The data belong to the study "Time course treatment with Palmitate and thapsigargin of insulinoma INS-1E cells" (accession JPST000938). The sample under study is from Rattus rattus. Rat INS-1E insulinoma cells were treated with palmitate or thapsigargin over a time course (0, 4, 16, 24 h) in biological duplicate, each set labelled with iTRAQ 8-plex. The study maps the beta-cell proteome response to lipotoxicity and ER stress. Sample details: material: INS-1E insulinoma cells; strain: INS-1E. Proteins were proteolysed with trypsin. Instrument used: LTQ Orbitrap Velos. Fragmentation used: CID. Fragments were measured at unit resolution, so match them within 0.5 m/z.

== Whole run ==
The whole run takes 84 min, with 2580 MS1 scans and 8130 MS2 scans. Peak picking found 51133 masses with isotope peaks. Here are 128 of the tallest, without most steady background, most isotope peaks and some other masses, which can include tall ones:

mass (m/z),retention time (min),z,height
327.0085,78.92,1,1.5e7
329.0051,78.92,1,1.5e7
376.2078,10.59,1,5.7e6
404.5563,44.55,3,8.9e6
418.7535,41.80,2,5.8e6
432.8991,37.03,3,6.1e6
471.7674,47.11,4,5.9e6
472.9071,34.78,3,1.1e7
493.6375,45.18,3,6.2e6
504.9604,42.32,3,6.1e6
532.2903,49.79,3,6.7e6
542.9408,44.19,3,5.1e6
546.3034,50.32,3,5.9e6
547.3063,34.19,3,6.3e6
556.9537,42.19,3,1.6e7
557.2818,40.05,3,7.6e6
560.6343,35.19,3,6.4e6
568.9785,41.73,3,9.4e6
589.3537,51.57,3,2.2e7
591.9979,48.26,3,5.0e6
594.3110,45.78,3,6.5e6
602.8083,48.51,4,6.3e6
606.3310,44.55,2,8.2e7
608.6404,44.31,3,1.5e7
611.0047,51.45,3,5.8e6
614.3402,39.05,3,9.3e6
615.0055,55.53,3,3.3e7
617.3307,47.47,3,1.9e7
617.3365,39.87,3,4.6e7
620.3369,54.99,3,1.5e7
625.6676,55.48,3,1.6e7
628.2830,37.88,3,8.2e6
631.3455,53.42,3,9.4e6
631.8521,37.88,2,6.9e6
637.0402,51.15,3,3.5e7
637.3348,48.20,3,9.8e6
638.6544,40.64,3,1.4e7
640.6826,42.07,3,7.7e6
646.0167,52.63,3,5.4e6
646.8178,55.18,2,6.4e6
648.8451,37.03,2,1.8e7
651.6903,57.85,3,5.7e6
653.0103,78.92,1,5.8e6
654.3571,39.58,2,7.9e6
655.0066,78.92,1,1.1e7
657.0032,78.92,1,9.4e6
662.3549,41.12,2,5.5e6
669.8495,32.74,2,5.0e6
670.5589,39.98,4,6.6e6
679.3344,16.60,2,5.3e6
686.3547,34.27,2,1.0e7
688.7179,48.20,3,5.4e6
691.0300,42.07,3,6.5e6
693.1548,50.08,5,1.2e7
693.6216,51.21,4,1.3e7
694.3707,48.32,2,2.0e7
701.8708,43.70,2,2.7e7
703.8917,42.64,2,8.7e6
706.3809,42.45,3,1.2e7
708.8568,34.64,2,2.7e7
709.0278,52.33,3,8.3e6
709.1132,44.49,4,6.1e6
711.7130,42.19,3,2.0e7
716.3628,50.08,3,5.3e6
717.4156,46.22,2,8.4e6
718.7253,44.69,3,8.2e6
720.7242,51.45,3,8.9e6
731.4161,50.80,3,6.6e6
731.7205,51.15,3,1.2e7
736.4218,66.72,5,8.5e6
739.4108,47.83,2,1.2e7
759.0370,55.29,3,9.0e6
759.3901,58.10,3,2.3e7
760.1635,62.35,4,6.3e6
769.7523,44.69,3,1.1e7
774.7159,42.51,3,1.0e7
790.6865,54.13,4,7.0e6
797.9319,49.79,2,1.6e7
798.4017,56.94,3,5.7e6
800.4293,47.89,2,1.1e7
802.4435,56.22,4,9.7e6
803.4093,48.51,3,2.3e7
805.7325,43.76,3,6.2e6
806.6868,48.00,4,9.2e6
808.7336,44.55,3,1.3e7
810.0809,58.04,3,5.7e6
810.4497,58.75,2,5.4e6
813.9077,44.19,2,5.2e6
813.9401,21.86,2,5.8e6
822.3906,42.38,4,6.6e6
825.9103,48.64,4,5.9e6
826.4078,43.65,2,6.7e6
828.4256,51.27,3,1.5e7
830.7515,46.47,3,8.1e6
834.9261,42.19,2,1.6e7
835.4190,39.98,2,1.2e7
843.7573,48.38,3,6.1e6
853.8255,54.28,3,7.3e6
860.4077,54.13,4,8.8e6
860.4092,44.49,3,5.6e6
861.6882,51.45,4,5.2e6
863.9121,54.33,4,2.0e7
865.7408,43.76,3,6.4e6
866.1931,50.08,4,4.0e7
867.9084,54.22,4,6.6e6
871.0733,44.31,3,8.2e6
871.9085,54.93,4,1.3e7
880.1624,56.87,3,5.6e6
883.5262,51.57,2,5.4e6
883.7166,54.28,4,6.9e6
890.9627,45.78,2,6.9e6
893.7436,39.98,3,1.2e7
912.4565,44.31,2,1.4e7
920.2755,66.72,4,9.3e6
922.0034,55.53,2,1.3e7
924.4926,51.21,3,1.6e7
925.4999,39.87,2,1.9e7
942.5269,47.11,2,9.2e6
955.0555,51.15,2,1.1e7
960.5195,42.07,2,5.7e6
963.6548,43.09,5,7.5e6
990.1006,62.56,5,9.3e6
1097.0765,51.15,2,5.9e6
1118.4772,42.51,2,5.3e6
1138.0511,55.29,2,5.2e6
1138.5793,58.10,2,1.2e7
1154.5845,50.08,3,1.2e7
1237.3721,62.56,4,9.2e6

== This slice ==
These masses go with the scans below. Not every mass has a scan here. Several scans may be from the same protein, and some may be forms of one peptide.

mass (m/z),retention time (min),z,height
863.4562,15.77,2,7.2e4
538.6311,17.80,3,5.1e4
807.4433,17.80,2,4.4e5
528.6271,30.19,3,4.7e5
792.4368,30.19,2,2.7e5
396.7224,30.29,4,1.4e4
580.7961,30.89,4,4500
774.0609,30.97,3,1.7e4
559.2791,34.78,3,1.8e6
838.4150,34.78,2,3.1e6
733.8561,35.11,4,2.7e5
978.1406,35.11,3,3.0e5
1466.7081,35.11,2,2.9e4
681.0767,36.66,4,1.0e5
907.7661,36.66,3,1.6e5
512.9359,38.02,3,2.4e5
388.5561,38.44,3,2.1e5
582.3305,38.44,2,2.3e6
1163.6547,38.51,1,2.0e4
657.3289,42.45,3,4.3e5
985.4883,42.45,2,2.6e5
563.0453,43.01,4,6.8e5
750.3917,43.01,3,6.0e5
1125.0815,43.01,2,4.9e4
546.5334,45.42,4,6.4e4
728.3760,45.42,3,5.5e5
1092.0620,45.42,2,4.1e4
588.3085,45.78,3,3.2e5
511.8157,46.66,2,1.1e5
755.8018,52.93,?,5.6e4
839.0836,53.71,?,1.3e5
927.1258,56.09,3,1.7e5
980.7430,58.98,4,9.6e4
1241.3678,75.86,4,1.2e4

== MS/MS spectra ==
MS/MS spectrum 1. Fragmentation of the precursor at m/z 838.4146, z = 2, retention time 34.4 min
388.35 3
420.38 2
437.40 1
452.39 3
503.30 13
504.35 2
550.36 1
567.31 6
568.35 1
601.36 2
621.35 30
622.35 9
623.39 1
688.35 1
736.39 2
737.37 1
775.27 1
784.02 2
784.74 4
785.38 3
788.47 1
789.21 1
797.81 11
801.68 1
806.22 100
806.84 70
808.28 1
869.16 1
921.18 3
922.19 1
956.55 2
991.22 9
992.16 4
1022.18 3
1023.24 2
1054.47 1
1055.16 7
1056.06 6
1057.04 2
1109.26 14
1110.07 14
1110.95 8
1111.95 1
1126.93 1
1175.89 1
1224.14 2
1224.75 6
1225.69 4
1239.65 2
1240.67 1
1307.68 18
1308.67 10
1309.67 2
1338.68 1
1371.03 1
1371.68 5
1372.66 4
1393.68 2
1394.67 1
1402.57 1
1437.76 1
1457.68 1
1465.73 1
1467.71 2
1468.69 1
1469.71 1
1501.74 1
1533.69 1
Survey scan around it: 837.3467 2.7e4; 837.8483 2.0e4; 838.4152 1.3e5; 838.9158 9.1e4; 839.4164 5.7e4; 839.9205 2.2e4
Assignment: (itraq8)-M(ox)DSTNADALYVR [near certain]
Ion assignments: 621.35 y5, 1109.26 y10 or b8-NH3, 622.35 y5 iso1, 567.31 b2, 1224.75 y11, 1225.69 y11 iso1, 568.35 b2 iso1

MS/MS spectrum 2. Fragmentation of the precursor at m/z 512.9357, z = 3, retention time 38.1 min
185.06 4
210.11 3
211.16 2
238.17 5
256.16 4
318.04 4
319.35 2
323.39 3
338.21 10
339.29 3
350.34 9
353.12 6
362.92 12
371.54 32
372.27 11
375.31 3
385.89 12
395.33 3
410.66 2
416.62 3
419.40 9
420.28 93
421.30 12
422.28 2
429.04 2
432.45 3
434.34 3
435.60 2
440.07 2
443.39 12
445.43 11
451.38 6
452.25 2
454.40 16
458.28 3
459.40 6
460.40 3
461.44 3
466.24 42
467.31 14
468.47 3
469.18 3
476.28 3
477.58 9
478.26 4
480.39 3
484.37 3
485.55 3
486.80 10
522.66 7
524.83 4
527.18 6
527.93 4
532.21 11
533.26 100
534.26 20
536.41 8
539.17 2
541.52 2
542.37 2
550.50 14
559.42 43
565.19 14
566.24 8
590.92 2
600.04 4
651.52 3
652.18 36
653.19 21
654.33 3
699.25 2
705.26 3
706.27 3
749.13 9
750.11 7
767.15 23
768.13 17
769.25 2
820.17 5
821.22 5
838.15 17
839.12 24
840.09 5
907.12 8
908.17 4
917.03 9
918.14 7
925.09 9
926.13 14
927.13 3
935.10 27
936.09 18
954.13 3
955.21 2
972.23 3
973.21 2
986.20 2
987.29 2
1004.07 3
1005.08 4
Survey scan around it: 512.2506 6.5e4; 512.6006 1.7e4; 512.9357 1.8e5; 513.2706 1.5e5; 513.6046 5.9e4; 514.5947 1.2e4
Assignment: (itraq8)-DLPS(-h2o)ADSVQYR [very likely]
Ion assignments: 533.26 b2, 559.42 y10^2, 466.24 y3, 652.18 y5, 767.15 y6, 534.26 b2 iso1, 838.15 y7, 454.40 y8^2, 565.19 y4, 467.31 y3 iso1, 443.39 b6^2, 385.89 b5^2, 338.21 y2, 486.80 b7^2, 350.34 b4^2, 536.41 b8^2, 699.25 b4

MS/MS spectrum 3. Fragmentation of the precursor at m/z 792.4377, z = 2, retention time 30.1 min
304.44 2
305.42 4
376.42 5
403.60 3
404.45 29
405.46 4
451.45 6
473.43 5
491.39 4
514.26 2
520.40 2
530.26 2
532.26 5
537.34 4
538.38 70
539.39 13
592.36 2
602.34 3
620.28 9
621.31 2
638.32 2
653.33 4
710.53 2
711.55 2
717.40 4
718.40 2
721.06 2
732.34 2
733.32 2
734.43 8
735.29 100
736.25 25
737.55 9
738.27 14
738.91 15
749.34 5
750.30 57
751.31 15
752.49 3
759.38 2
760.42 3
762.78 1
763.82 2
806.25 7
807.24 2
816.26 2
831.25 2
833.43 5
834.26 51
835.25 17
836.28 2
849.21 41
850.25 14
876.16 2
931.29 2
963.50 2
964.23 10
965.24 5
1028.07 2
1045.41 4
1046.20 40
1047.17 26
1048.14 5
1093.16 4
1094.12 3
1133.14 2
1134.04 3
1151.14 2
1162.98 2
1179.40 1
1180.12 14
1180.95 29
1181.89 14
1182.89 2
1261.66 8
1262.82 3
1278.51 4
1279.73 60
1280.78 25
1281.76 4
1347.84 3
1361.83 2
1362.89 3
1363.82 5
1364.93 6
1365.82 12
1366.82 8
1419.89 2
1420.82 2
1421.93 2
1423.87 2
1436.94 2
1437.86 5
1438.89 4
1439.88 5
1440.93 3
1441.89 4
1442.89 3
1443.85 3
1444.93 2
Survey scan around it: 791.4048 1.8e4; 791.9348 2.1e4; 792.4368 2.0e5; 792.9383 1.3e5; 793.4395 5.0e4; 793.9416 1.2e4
Assignment: (itraq8)-VSEDVPDSK(itraq8) [near certain]
Ion assignments: 735.29 b4, 538.38 y2, 750.30 y4, 834.26 b5, 849.21 y5, 1046.20 b7, 404.45 b1, 1047.17 b7 iso1, 736.25 b4 iso1, 835.25 b5 iso1, 751.31 y4 iso1, 850.25 y5 iso1, 539.39 y2 iso1, 964.23 y6, 620.28 b3, 965.24 y6 iso1, 717.40 b4-H2O, 491.39 b2, 653.33 y3, 405.46 b1 iso1, 602.34 b3-H2O, 732.34 y4-H2O, 621.31 b3 iso1, 718.40 b4-H2O iso1, 816.26 b5-H2O

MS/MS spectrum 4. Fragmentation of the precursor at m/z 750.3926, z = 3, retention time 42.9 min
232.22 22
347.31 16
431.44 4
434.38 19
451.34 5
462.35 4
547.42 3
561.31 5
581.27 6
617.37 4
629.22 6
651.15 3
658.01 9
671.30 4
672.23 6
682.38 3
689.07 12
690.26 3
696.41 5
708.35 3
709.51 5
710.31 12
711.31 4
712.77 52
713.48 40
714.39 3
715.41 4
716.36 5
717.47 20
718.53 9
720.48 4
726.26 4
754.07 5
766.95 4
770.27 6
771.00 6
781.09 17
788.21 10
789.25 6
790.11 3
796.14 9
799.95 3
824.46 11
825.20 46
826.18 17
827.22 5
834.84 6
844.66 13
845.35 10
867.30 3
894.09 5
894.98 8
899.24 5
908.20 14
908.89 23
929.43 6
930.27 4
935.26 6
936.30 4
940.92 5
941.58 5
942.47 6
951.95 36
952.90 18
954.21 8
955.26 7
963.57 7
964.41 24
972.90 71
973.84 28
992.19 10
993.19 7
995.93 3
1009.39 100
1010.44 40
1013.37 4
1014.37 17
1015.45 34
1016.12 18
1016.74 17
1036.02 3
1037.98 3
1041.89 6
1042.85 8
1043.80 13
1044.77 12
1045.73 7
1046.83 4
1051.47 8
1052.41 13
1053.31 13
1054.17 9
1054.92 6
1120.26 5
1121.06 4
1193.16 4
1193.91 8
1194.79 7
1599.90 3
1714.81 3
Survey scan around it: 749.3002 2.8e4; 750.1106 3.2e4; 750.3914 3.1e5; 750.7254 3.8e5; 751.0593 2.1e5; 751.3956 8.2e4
Assignment: (itraq8)-EFEDK(itraq8)GFVQVDDGR [near certain]
Ion assignments: 1009.39 b12^2, 712.77 y10^2, 825.20 b4, 951.95 b11^2, 908.89 y13^2, 232.22 y2, 434.38 b1, 826.18 b4 iso1, 781.09 b8^2, 347.31 y3, 710.31 b3, 845.35 b9^2, 658.01 b6^2, 581.27 b2, 561.31 y5, 671.30 y6-H2O, 711.31 b3 iso1, 462.35 y4, 682.38 a3

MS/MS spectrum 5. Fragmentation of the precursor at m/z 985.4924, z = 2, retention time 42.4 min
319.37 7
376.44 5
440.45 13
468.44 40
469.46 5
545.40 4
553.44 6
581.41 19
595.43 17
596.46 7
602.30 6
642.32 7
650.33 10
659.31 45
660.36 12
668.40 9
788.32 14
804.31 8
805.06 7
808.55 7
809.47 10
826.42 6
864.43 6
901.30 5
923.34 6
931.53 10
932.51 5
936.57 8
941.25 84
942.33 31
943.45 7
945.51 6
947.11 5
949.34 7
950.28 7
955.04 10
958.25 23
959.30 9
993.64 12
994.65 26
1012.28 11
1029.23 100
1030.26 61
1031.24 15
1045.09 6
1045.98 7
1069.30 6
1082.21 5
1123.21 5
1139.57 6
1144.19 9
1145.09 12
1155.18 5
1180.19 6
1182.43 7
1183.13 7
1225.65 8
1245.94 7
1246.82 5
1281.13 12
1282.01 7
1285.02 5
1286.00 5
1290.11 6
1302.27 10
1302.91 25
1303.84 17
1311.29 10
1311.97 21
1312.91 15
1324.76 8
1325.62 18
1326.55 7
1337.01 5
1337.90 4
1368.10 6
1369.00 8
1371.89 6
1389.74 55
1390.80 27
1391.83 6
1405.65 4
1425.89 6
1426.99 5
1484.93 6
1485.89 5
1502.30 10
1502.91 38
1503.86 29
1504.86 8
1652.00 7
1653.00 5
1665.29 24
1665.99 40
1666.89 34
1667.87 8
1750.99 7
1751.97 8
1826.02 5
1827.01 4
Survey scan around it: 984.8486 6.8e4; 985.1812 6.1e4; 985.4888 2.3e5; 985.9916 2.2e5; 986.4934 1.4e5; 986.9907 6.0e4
Assignment: (itraq8)-YLSGTDAGLEGGPESGR [near certain]
Ion assignments: 1029.23 y11, 941.25 b6, 1030.26 y11 iso1, 1389.74 y15, 659.31 y7, 468.44 b1, 1502.91 y16, 942.33 b6 iso1, 1503.86 y16 iso1, 1390.80 y15 iso1, 994.65 b7-H2O, 1311.97 b10, 581.41 b2, 1312.91 b10 iso1, 788.32 y8, 440.45 a1, 660.36 y7 iso1, 650.33 b3-H2O, 668.40 b3, 642.32 y7-NH3, 808.55 b5-H2O, 1652.00 b14, 319.37 y3, 1425.89 b12, 602.30 y6, 553.44 a2, 826.42 b5, 1653.00 b14 iso1, 469.46 b1 iso1, 1426.99 b12 iso1, 545.40 y5

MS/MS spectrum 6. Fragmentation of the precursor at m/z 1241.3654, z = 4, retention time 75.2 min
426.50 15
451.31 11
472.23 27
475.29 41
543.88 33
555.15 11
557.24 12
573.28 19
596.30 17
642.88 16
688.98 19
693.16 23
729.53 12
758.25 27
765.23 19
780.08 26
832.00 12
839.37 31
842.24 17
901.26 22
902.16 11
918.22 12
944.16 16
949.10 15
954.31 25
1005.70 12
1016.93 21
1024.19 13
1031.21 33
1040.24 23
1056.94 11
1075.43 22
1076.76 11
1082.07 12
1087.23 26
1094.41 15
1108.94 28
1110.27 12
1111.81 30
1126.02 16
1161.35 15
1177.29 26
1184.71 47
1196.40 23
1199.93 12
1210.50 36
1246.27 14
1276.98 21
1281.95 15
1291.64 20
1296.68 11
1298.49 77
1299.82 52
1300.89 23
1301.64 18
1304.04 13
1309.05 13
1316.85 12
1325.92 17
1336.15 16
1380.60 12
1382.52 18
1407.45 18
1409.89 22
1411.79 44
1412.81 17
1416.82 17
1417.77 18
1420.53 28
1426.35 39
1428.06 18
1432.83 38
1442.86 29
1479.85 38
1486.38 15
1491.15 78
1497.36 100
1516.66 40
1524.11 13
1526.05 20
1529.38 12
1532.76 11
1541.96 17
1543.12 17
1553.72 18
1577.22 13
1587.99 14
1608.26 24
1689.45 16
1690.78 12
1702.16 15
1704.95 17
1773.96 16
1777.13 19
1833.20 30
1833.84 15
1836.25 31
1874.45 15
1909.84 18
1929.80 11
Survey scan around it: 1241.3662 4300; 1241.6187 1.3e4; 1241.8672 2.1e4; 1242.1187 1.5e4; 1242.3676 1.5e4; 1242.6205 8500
Assignment: unknown

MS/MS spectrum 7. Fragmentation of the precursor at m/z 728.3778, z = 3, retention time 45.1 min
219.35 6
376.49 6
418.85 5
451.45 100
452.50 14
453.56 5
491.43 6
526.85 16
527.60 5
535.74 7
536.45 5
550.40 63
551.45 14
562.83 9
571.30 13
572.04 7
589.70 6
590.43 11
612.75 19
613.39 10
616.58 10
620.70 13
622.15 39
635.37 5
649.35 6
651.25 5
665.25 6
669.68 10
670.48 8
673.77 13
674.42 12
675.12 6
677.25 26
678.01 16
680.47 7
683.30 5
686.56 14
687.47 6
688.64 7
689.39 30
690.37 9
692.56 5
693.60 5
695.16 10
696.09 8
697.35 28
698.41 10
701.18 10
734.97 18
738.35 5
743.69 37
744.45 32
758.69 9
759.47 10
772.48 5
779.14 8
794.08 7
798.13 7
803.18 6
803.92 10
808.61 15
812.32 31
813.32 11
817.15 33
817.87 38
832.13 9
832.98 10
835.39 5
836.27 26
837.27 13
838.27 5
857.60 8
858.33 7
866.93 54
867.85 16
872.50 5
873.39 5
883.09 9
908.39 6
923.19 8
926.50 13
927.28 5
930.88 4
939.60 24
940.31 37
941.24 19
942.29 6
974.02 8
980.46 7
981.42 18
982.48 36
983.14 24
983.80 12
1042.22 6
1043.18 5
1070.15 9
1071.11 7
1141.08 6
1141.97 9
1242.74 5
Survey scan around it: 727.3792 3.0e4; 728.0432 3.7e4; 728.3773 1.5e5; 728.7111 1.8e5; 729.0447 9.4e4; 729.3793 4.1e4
Assignment: (itraq8)-ADVVM(ox)SM(ox)ATEDFVK(itraq8) [near certain]
Ion assignments: 451.45 y1, 550.40 y2, 866.93 b13^2, 622.15 b9^2, 743.69 b11^2, 817.15 b12^2, 812.32 y4, 689.39 b4, 697.35 y3, 836.27 b5, 677.25 b10-H2O^2, 612.75 b9-H2O^2, 734.97 b11-H2O^2, 526.85 b7-H2O^2, 551.45 y2 iso1, 686.56 b10^2, 452.50 y1 iso1, 571.30 b8^2, 837.27 b5 iso1, 674.42 y9^2, 590.43 b3, 813.32 y4 iso1, 698.41 y3 iso1, 690.37 b4 iso1, 535.74 b7^2

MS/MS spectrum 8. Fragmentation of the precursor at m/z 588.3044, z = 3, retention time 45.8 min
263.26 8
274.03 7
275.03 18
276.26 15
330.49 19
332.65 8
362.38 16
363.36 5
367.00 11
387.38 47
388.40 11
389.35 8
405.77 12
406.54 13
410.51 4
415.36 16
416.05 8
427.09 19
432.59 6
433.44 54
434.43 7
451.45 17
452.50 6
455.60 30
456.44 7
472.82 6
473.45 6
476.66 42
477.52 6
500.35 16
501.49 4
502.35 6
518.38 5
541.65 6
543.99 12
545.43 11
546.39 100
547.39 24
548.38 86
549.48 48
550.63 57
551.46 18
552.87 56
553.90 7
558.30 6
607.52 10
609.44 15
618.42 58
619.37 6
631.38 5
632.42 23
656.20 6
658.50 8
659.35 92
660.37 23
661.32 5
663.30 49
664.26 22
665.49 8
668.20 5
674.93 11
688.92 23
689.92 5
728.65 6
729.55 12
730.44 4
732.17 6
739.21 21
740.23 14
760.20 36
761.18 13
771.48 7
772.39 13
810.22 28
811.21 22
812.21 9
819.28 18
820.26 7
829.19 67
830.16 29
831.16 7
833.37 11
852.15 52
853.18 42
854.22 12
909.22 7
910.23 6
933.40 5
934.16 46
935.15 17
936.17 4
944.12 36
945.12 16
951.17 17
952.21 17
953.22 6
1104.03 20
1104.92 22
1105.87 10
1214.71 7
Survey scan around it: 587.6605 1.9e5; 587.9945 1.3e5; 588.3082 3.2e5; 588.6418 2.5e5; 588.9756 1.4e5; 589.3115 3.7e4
Assignment: (itraq8)-QLIC(cam)DPS(-h2o)YIPDR [very likely]
Ion assignments: 546.39 b2, 659.35 b3, 829.19 y7, 550.63 b7^2, 552.87 y9^2, 433.44 b1, 663.30 y5, 387.38 y3, 830.16 y7 iso1, 547.39 b2 iso1, 660.37 b3 iso1, 632.42 b8^2, 688.92 b9^2, 664.26 y5 iso1, 819.28 b4, 415.36 y7^2, 500.35 y4, 609.44 y10^2, 367.00 y6^2, 388.40 y3 iso1, 820.26 b4 iso1, 434.43 b1 iso1, 472.82 y8^2, 732.17 y6, 518.38 a2, 631.38 a3, 501.49 y4 iso1

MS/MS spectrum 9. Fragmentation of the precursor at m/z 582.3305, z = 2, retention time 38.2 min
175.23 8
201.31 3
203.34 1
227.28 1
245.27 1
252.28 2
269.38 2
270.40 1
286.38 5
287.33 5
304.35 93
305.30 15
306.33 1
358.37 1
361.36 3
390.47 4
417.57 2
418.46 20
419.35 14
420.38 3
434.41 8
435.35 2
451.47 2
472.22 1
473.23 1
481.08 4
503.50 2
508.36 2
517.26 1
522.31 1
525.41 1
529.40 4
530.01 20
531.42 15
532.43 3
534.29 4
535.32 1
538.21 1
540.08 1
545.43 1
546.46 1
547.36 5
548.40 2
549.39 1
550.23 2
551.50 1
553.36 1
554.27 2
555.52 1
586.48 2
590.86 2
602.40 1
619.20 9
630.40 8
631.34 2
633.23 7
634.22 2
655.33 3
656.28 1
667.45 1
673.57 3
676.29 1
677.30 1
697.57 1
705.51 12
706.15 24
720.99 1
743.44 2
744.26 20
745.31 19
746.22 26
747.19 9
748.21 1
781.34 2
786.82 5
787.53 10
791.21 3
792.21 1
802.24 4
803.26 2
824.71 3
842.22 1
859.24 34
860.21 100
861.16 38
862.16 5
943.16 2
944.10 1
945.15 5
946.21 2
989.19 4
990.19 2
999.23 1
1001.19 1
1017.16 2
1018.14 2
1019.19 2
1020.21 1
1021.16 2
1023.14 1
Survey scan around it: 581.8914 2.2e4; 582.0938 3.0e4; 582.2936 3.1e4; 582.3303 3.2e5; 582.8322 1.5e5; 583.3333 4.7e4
Assignment: (itraq8)-LLVDDER [near certain]
Ion assignments: 860.21 b5, 304.35 y2, 861.16 b5 iso1, 746.22 y6, 418.46 b1, 531.42 b2, 747.19 y6 iso1, 630.40 b3, 175.23 y1, 633.23 y5, 390.47 a1, 534.29 y4, 532.43 b2 iso1, 634.22 y5 iso1, 631.34 b3 iso1, 535.32 y4 iso1

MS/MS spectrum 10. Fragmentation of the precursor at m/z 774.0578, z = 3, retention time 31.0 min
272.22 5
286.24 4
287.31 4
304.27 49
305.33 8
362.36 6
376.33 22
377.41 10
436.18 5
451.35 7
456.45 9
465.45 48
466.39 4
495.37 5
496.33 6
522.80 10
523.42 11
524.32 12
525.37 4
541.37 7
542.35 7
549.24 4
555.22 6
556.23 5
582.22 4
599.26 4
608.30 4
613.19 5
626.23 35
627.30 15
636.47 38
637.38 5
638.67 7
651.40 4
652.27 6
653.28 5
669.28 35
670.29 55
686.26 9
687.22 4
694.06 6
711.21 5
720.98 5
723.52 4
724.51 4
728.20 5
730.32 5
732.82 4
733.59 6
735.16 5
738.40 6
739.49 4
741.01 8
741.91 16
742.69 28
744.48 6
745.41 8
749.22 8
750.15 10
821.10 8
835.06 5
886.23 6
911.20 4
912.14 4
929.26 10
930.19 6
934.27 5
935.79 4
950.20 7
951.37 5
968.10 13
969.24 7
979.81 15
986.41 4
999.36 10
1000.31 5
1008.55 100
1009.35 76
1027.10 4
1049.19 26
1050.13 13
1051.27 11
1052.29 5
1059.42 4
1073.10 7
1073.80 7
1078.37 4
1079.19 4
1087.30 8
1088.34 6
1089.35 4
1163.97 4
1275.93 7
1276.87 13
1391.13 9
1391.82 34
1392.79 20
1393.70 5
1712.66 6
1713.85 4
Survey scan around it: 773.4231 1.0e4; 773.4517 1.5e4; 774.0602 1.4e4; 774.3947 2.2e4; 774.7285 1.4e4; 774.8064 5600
Assignment: (itraq8)-GPTSTSVDNIDGTPVRDER [near certain]
Ion assignments: 304.27 y2, 465.45 y8^2, 636.47 y11^2, 1391.82 b11, 1392.79 b11 iso1, 979.81 y18^2, 1276.87 b10, 522.80 y9^2, 1073.80 b18^2, 694.06 y12^2, 362.36 b1, 286.24 y2-H2O

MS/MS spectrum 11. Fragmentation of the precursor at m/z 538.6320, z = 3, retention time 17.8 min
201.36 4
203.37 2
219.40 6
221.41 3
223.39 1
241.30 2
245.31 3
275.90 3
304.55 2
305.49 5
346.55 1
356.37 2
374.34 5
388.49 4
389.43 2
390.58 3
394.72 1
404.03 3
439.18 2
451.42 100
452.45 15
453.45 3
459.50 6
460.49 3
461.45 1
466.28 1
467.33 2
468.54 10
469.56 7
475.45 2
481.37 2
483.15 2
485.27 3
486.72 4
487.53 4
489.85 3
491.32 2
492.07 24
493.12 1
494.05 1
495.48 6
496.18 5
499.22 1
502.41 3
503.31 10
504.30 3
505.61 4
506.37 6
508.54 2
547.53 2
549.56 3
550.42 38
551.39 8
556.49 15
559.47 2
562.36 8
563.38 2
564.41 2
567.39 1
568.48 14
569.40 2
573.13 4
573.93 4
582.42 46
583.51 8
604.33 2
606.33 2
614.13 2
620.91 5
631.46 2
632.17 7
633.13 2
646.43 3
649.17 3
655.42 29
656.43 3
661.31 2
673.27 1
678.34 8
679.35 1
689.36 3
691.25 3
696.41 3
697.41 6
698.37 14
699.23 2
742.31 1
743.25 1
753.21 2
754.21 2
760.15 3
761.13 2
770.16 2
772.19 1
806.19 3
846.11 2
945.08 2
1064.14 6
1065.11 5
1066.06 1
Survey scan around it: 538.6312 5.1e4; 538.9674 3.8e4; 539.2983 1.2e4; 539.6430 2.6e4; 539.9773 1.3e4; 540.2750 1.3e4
Assignment: (ac)-SEDEEK(itraq8)VK(itraq8) [near certain]
Ion assignments: 451.42 y1, 582.42 b7^2, 550.42 y2, 492.07 y3^2, 556.49 y4^2, 452.45 y1 iso1, 503.31 b4, 678.34 y6^2, 551.39 y2 iso1, 632.17 b5, 374.34 b3, 620.91 y5^2, 504.30 b4 iso1, 633.13 b5 iso1

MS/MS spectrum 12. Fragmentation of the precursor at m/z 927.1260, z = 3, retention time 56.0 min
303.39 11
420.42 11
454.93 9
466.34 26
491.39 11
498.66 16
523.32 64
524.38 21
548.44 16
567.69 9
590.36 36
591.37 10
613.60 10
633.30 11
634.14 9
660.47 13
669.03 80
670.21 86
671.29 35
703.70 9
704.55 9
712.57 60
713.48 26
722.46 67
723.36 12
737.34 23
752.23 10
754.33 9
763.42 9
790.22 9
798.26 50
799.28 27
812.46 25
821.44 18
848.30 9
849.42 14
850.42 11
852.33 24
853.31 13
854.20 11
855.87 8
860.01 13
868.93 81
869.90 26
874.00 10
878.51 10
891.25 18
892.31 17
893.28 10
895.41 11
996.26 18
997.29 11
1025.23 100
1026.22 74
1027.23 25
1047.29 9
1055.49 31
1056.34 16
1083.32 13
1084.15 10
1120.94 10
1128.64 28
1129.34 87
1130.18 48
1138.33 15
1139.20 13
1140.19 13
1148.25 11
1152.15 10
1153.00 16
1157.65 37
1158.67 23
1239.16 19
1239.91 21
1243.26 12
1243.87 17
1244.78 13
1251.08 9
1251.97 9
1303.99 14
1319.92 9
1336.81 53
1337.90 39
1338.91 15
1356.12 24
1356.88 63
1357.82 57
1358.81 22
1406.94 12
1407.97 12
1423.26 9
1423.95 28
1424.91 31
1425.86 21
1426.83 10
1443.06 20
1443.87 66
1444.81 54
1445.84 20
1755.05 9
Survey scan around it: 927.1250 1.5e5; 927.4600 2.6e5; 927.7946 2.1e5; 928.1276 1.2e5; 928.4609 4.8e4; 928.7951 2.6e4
Assignment: (itraq8)-DAVFDGSSC(cam)ISPTIVQQFGYQR [near certain]
Ion assignments: 1129.34 b18^2, 670.21 y5, 868.93 b14-H2O^2, 669.03 y11^2, 722.46 b11^2, 1443.87 b11, 523.32 y4, 1356.88 b10, 712.57 y12^2, 1357.82 b10 iso1, 1444.81 b11 iso1, 1336.81 y11, 798.26 y6, 1337.90 y11 iso1, 1157.65 b19^2, 590.36 b3, 671.29 y5 iso1, 1055.49 b17^2, 1424.91 y12 iso1, 1423.95 y12, 799.28 y6 iso1, 466.34 y3, 812.46 b13-H2O^2, 852.33 b5, 737.34 b4, 524.38 y4 iso1, 1239.16 b20^2, 821.44 b13^2, 849.42 y14^2, 853.31 b5 iso1, 420.42 b1, 303.39 y2, 491.39 b2, 591.37 b3 iso1, 1755.05 b14

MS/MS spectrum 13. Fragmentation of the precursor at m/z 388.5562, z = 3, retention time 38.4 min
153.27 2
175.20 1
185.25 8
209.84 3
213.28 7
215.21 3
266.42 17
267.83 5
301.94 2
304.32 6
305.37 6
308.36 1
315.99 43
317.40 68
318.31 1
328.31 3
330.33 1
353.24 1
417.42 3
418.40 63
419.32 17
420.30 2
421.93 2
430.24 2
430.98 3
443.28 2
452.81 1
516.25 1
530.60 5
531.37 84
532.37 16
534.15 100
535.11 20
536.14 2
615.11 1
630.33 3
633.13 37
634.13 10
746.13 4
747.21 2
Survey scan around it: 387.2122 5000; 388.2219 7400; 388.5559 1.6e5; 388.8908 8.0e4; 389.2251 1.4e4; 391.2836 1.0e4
The same neutral mass as scan 9, in a different charge state and at about the same time. Shared peaks include scan 9's b1, b2, b3, y2, y4 and y5.
Assignment: (itraq8)-LLVDDER [near certain]
Ion assignments: 534.15 y4, 531.37 b2, 317.40 y5^2, 418.40 b1, 315.99 b3^2, 633.13 y5, 535.11 y4 iso1, 266.42 b2^2, 532.37 b2 iso1, 634.13 y5 iso1, 304.32 y2, 267.83 y4^2, 630.33 b3, 430.98 b5^2

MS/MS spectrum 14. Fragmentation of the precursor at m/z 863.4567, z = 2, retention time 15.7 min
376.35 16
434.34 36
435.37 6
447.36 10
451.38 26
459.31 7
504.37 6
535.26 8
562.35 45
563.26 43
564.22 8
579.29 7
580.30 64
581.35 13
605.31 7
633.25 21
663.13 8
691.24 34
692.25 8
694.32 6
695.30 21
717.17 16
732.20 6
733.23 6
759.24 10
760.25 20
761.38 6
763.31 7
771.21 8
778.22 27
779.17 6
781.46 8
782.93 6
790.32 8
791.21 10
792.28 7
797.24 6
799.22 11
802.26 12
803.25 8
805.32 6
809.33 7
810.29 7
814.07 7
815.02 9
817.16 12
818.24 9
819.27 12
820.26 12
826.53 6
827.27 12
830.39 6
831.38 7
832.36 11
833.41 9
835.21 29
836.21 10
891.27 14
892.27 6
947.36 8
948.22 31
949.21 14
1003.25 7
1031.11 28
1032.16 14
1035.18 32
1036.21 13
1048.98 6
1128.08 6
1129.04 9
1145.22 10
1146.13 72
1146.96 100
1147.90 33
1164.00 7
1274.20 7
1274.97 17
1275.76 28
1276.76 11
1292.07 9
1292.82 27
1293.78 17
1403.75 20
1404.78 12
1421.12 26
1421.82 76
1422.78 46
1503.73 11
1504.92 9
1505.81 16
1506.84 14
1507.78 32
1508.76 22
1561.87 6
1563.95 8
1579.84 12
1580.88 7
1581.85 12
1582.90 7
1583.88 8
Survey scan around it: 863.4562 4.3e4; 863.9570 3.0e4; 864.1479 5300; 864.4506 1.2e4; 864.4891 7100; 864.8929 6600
Assignment: (itraq8)-EEQSGPVDEK(itraq8) [near certain]
Ion assignments: 580.30 y2, 434.34 b1, 691.24 b3, 1035.18 y7, 948.22 y6, 835.21 b5, 1292.82 y9, 778.22 b4, 451.38 y1, 695.30 y3, 760.25 b4-H2O, 1293.78 y9 iso1, 949.21 y6 iso1, 891.27 y5, 1036.21 y7 iso1, 581.35 y2 iso1, 836.21 b5 iso1, 692.25 b3 iso1, 663.13 a3, 535.26 a2, 892.27 y5 iso1, 435.37 b1 iso1, 779.17 b4 iso1

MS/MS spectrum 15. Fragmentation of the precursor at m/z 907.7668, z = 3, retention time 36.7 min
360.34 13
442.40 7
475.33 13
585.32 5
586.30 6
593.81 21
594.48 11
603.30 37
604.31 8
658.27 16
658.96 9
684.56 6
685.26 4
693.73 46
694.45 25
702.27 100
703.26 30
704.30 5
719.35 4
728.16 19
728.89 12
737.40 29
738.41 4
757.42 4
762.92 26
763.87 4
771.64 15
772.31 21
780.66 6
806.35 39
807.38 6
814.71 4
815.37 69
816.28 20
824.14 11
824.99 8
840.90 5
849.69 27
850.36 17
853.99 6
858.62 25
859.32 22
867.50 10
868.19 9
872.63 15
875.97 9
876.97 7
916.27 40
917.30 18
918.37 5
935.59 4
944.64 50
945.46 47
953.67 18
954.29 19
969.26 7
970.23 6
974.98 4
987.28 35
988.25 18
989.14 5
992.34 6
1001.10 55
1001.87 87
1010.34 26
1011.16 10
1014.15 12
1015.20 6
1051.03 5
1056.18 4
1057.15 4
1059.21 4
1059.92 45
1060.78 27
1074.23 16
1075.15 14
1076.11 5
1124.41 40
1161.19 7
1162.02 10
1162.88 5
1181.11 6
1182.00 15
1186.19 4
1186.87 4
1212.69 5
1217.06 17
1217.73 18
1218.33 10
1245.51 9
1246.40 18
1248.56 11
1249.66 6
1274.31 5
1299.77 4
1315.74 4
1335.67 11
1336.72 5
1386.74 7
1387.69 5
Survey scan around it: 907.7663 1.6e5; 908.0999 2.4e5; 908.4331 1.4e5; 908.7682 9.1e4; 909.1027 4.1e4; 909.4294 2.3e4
Assignment: (itraq8)-HSQDLEGDEASSSSATIVQDAGGR [near certain]
Ion assignments: 702.27 y7, 1001.87 b17-H2O^2 or b17-NH3^2, 815.37 y8, 693.73 b10^2, 1059.92 b18^2, 916.27 y9, 1124.41 b19^2, 603.30 y6, 987.28 y10, 703.26 y7 iso1, 737.40 b11^2, 1010.34 b17^2, 859.32 b14-NH3^2 or b14-H2O^2, 593.81 b8^2, 772.31 b4, 816.28 y8 iso1, 954.29 b16^2, 917.30 y9 iso1, 988.25 y10 iso1, 1217.06 b21^2, 658.27 b9^2, 1182.00 b20^2, 1335.67 y14, 1248.56 y13, 1245.51 b22^2, 604.31 y6 iso1, 1249.66 y13 iso1, 1336.72 y14 iso1, 685.26 y7-NH3

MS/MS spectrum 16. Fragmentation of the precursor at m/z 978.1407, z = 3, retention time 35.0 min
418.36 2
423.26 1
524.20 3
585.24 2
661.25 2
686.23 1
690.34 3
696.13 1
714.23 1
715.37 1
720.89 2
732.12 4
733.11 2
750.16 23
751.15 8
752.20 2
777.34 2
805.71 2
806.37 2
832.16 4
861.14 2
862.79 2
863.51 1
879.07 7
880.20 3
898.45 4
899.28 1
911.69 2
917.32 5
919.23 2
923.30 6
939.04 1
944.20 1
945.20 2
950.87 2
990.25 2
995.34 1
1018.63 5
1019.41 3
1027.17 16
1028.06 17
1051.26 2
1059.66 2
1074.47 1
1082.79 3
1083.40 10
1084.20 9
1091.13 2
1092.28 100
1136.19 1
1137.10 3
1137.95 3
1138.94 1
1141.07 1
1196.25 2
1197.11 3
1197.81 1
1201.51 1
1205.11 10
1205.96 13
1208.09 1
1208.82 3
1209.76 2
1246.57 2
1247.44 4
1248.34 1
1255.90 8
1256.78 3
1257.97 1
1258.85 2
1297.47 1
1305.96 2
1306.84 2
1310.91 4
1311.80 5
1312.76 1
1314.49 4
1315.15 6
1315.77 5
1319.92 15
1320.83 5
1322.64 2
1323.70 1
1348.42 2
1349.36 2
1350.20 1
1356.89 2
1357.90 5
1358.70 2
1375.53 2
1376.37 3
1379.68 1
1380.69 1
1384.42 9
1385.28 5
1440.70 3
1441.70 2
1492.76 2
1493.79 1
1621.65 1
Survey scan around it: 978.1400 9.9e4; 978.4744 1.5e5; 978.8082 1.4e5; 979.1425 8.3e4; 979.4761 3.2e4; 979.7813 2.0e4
Assignment: (itraq8)-LNEGNSAM(ox)ANGIEK(itraq8)EPETQEM(ox) [near certain]
Ion assignments: 1092.28 b15^2, 750.16 y6, 1027.17 b14^2, 1319.92 b19^2, 1083.40 b15-NH3^2 or b15-H2O^2, 1205.11 b17^2, 1384.42 b20^2, 751.15 y6 iso1, 732.12 y6-H2O, 898.45 y13^2, 832.16 b5, 524.20 y4, 1440.70 y9, 733.11 y6-H2O iso1, 862.79 y12^2, 1322.64 b10, 805.71 y11^2, 861.14 y7-H2O, 919.23 b6, 720.89 y9^2, 990.25 b7, 1441.70 y9 iso1, 1323.70 b10 iso1

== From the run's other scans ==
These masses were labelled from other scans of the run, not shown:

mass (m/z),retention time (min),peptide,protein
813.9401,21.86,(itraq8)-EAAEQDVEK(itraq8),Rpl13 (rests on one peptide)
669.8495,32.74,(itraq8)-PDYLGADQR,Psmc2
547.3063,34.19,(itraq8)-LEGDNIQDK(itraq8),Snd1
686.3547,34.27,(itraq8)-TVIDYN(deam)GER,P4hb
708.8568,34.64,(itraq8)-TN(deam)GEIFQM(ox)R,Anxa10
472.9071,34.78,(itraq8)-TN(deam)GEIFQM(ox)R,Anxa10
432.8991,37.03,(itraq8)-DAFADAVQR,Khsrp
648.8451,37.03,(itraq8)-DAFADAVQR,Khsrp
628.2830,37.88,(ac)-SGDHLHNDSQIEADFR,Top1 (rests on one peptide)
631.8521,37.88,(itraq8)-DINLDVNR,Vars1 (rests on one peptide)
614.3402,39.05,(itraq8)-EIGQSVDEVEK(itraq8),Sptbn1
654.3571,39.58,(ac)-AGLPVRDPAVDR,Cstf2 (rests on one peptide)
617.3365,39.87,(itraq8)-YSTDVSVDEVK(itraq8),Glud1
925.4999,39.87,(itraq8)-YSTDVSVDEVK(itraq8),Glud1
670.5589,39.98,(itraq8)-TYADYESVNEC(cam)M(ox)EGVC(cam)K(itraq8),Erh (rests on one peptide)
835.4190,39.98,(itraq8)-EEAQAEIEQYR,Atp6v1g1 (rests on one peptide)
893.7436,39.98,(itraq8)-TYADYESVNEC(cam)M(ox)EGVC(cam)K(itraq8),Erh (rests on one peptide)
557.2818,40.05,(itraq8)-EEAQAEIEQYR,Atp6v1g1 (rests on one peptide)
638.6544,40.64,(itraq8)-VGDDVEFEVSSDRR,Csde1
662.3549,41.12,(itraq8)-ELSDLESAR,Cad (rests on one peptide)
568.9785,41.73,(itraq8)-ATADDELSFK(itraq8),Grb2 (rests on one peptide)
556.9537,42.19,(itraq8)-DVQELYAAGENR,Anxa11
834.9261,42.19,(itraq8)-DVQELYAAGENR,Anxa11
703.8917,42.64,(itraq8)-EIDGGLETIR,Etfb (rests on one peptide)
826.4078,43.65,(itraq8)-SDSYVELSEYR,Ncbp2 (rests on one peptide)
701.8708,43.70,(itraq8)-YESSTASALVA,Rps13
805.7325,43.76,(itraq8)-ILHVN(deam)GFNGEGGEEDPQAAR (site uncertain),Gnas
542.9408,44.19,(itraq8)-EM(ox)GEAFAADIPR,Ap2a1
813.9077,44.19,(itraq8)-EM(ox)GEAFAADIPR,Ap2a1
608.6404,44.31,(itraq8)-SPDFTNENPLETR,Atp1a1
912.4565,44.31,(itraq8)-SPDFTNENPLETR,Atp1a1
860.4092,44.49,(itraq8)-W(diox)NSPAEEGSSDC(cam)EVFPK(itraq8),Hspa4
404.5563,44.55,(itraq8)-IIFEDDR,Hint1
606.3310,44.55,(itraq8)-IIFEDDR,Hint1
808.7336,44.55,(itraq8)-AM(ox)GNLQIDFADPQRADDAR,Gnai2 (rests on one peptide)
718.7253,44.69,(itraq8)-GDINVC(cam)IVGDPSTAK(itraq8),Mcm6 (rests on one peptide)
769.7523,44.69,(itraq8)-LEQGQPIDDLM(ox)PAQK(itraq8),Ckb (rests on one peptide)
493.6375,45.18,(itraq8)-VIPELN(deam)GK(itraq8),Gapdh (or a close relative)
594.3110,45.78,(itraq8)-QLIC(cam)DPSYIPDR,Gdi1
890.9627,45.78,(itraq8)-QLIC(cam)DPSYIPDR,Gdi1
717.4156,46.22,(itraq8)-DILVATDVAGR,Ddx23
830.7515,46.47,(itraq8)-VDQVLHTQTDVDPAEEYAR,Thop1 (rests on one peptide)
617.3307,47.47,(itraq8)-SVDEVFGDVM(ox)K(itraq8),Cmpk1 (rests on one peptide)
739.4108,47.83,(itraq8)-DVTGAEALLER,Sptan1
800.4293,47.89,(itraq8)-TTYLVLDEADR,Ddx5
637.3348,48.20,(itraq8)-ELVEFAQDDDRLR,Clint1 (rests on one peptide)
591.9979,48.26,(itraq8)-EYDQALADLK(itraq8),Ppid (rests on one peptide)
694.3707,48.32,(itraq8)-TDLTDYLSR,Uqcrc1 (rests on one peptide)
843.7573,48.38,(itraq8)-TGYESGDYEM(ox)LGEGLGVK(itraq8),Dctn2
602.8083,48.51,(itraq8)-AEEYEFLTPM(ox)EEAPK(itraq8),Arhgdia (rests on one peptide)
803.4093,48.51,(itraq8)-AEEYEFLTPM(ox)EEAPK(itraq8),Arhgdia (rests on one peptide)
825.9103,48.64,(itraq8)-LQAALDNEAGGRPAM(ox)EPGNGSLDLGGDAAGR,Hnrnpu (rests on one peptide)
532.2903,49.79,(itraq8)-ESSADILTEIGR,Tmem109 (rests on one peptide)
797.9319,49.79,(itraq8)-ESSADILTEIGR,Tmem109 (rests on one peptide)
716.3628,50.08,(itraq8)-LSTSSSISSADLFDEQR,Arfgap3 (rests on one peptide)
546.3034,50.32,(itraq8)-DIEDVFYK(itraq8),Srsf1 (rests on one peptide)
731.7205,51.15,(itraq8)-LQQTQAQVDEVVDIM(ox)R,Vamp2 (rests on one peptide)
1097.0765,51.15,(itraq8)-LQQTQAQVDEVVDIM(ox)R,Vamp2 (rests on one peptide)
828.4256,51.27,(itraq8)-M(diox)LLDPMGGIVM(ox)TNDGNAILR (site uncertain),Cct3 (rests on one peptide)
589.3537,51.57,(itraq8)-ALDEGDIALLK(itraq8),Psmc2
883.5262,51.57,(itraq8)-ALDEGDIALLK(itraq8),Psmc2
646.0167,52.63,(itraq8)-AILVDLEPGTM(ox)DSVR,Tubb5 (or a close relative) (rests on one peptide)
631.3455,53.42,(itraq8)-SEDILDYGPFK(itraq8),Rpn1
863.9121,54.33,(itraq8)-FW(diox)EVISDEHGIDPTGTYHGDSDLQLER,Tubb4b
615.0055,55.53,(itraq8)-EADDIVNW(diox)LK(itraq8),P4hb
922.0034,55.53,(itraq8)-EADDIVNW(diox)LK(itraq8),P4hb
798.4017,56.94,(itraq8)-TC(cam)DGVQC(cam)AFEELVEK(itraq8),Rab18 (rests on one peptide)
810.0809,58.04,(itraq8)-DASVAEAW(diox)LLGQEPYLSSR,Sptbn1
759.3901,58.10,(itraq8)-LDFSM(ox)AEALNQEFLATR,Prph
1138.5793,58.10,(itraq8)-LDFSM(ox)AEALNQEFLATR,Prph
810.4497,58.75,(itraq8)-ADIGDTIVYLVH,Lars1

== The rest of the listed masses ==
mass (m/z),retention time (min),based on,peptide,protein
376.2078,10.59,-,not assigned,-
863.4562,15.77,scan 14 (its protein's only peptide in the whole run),(itraq8)-EEQSGPVDEK(itraq8),Vps4b (rests on one peptide)
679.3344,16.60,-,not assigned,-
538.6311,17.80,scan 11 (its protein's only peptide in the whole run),(ac)-SEDEEK(itraq8)VK(itraq8),Stx17 (rests on one peptide)
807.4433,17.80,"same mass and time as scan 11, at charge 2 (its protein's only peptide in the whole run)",(ac)-SEDEEK(itraq8)VK(itraq8),Stx17 (rests on one peptide)
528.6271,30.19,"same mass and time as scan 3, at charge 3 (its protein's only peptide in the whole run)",(itraq8)-VSEDVPDSK(itraq8),Ints9 (rests on one peptide)
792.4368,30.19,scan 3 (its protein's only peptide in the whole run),(itraq8)-VSEDVPDSK(itraq8),Ints9 (rests on one peptide)
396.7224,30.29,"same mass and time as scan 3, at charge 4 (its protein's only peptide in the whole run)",(itraq8)-VSEDVPDSK(itraq8),Ints9 (rests on one peptide)
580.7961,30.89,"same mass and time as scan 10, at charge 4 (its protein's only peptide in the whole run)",(itraq8)-GPTSTSVDNIDGTPVRDER,Rprd2 (rests on one peptide)
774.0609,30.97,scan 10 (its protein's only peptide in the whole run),(itraq8)-GPTSTSVDNIDGTPVRDER,Rprd2 (rests on one peptide)
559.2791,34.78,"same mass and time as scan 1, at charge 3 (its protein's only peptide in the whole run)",(itraq8)-M(ox)DSTNADALYVR,Dnajc7 (rests on one peptide)
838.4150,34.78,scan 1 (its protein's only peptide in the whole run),(itraq8)-M(ox)DSTNADALYVR,Dnajc7 (rests on one peptide)
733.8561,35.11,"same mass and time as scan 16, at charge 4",(itraq8)-LNEGNSAM(ox)ANGIEK(itraq8)EPETQEM(ox),Septin9
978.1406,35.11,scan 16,(itraq8)-LNEGNSAM(ox)ANGIEK(itraq8)EPETQEM(ox),Septin9
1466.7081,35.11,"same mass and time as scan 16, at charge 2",(itraq8)-LNEGNSAM(ox)ANGIEK(itraq8)EPETQEM(ox),Septin9
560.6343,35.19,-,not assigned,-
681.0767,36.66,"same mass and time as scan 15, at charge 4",(itraq8)-HSQDLEGDEASSSSATIVQDAGGR,Syne2
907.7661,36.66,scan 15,(itraq8)-HSQDLEGDEASSSSATIVQDAGGR,Syne2
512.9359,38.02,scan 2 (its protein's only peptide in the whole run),(itraq8)-DLPS(-h2o)ADSVQYR,Nup205 (rests on one peptide)
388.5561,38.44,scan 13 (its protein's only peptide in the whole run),(itraq8)-LLVDDER,Man2b1 (rests on one peptide)
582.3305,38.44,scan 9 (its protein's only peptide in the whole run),(itraq8)-LLVDDER,Man2b1 (rests on one peptide)
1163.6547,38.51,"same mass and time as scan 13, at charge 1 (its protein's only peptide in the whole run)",(itraq8)-LLVDDER,Man2b1 (rests on one peptide)
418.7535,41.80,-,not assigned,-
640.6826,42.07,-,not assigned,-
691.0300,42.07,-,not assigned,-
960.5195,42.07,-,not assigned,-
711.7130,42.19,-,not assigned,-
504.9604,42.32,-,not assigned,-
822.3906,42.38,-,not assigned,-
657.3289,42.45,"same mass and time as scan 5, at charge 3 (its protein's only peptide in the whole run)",(itraq8)-YLSGTDAGLEGGPESGR,Bud13 (rests on one peptide)
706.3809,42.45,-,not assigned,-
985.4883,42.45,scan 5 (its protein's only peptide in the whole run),(itraq8)-YLSGTDAGLEGGPESGR,Bud13 (rests on one peptide)
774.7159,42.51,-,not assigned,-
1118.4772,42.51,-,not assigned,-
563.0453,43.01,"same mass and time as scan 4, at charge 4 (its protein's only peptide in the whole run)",(itraq8)-EFEDK(itraq8)GFVQVDDGR,Rars1 (rests on one peptide)
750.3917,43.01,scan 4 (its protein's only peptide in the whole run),(itraq8)-EFEDK(itraq8)GFVQVDDGR,Rars1 (rests on one peptide)
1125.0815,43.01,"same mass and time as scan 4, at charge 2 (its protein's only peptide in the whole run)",(itraq8)-EFEDK(itraq8)GFVQVDDGR,Rars1 (rests on one peptide)
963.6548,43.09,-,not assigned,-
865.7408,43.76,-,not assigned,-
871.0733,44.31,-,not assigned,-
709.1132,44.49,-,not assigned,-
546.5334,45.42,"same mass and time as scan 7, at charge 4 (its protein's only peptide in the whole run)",(itraq8)-ADVVM(ox)SM(ox)ATEDFVK(itraq8),Hsdl2 (rests on one peptide)
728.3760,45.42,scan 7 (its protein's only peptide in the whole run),(itraq8)-ADVVM(ox)SM(ox)ATEDFVK(itraq8),Hsdl2 (rests on one peptide)
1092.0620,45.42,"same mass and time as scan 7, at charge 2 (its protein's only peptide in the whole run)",(itraq8)-ADVVM(ox)SM(ox)ATEDFVK(itraq8),Hsdl2 (rests on one peptide)
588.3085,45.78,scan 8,(itraq8)-QLIC(cam)DPS(-h2o)YIPDR,Gdi1
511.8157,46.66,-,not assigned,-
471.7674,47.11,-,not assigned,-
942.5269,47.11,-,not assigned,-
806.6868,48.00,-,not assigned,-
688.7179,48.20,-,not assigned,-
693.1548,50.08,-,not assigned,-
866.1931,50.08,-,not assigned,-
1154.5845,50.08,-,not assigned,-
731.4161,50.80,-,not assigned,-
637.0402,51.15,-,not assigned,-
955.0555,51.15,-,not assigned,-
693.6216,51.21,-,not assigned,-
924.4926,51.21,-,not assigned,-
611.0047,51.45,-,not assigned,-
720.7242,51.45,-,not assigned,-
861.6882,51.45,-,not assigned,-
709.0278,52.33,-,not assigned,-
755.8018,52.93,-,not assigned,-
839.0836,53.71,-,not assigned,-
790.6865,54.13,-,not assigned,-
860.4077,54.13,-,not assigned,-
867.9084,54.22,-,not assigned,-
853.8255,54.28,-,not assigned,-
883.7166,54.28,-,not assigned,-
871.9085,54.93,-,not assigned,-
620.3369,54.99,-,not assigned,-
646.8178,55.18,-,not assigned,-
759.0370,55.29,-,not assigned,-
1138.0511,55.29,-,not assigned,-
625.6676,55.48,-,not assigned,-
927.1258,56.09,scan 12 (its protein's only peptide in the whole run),(itraq8)-DAVFDGSSC(cam)ISPTIVQQFGYQR,Raf1 (rests on one peptide)
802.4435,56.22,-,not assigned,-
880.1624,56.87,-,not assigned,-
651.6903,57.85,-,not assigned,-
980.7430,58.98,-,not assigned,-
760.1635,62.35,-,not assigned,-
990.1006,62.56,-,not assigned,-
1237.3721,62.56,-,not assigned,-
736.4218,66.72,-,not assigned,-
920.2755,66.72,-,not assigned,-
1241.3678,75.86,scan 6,not assigned,-
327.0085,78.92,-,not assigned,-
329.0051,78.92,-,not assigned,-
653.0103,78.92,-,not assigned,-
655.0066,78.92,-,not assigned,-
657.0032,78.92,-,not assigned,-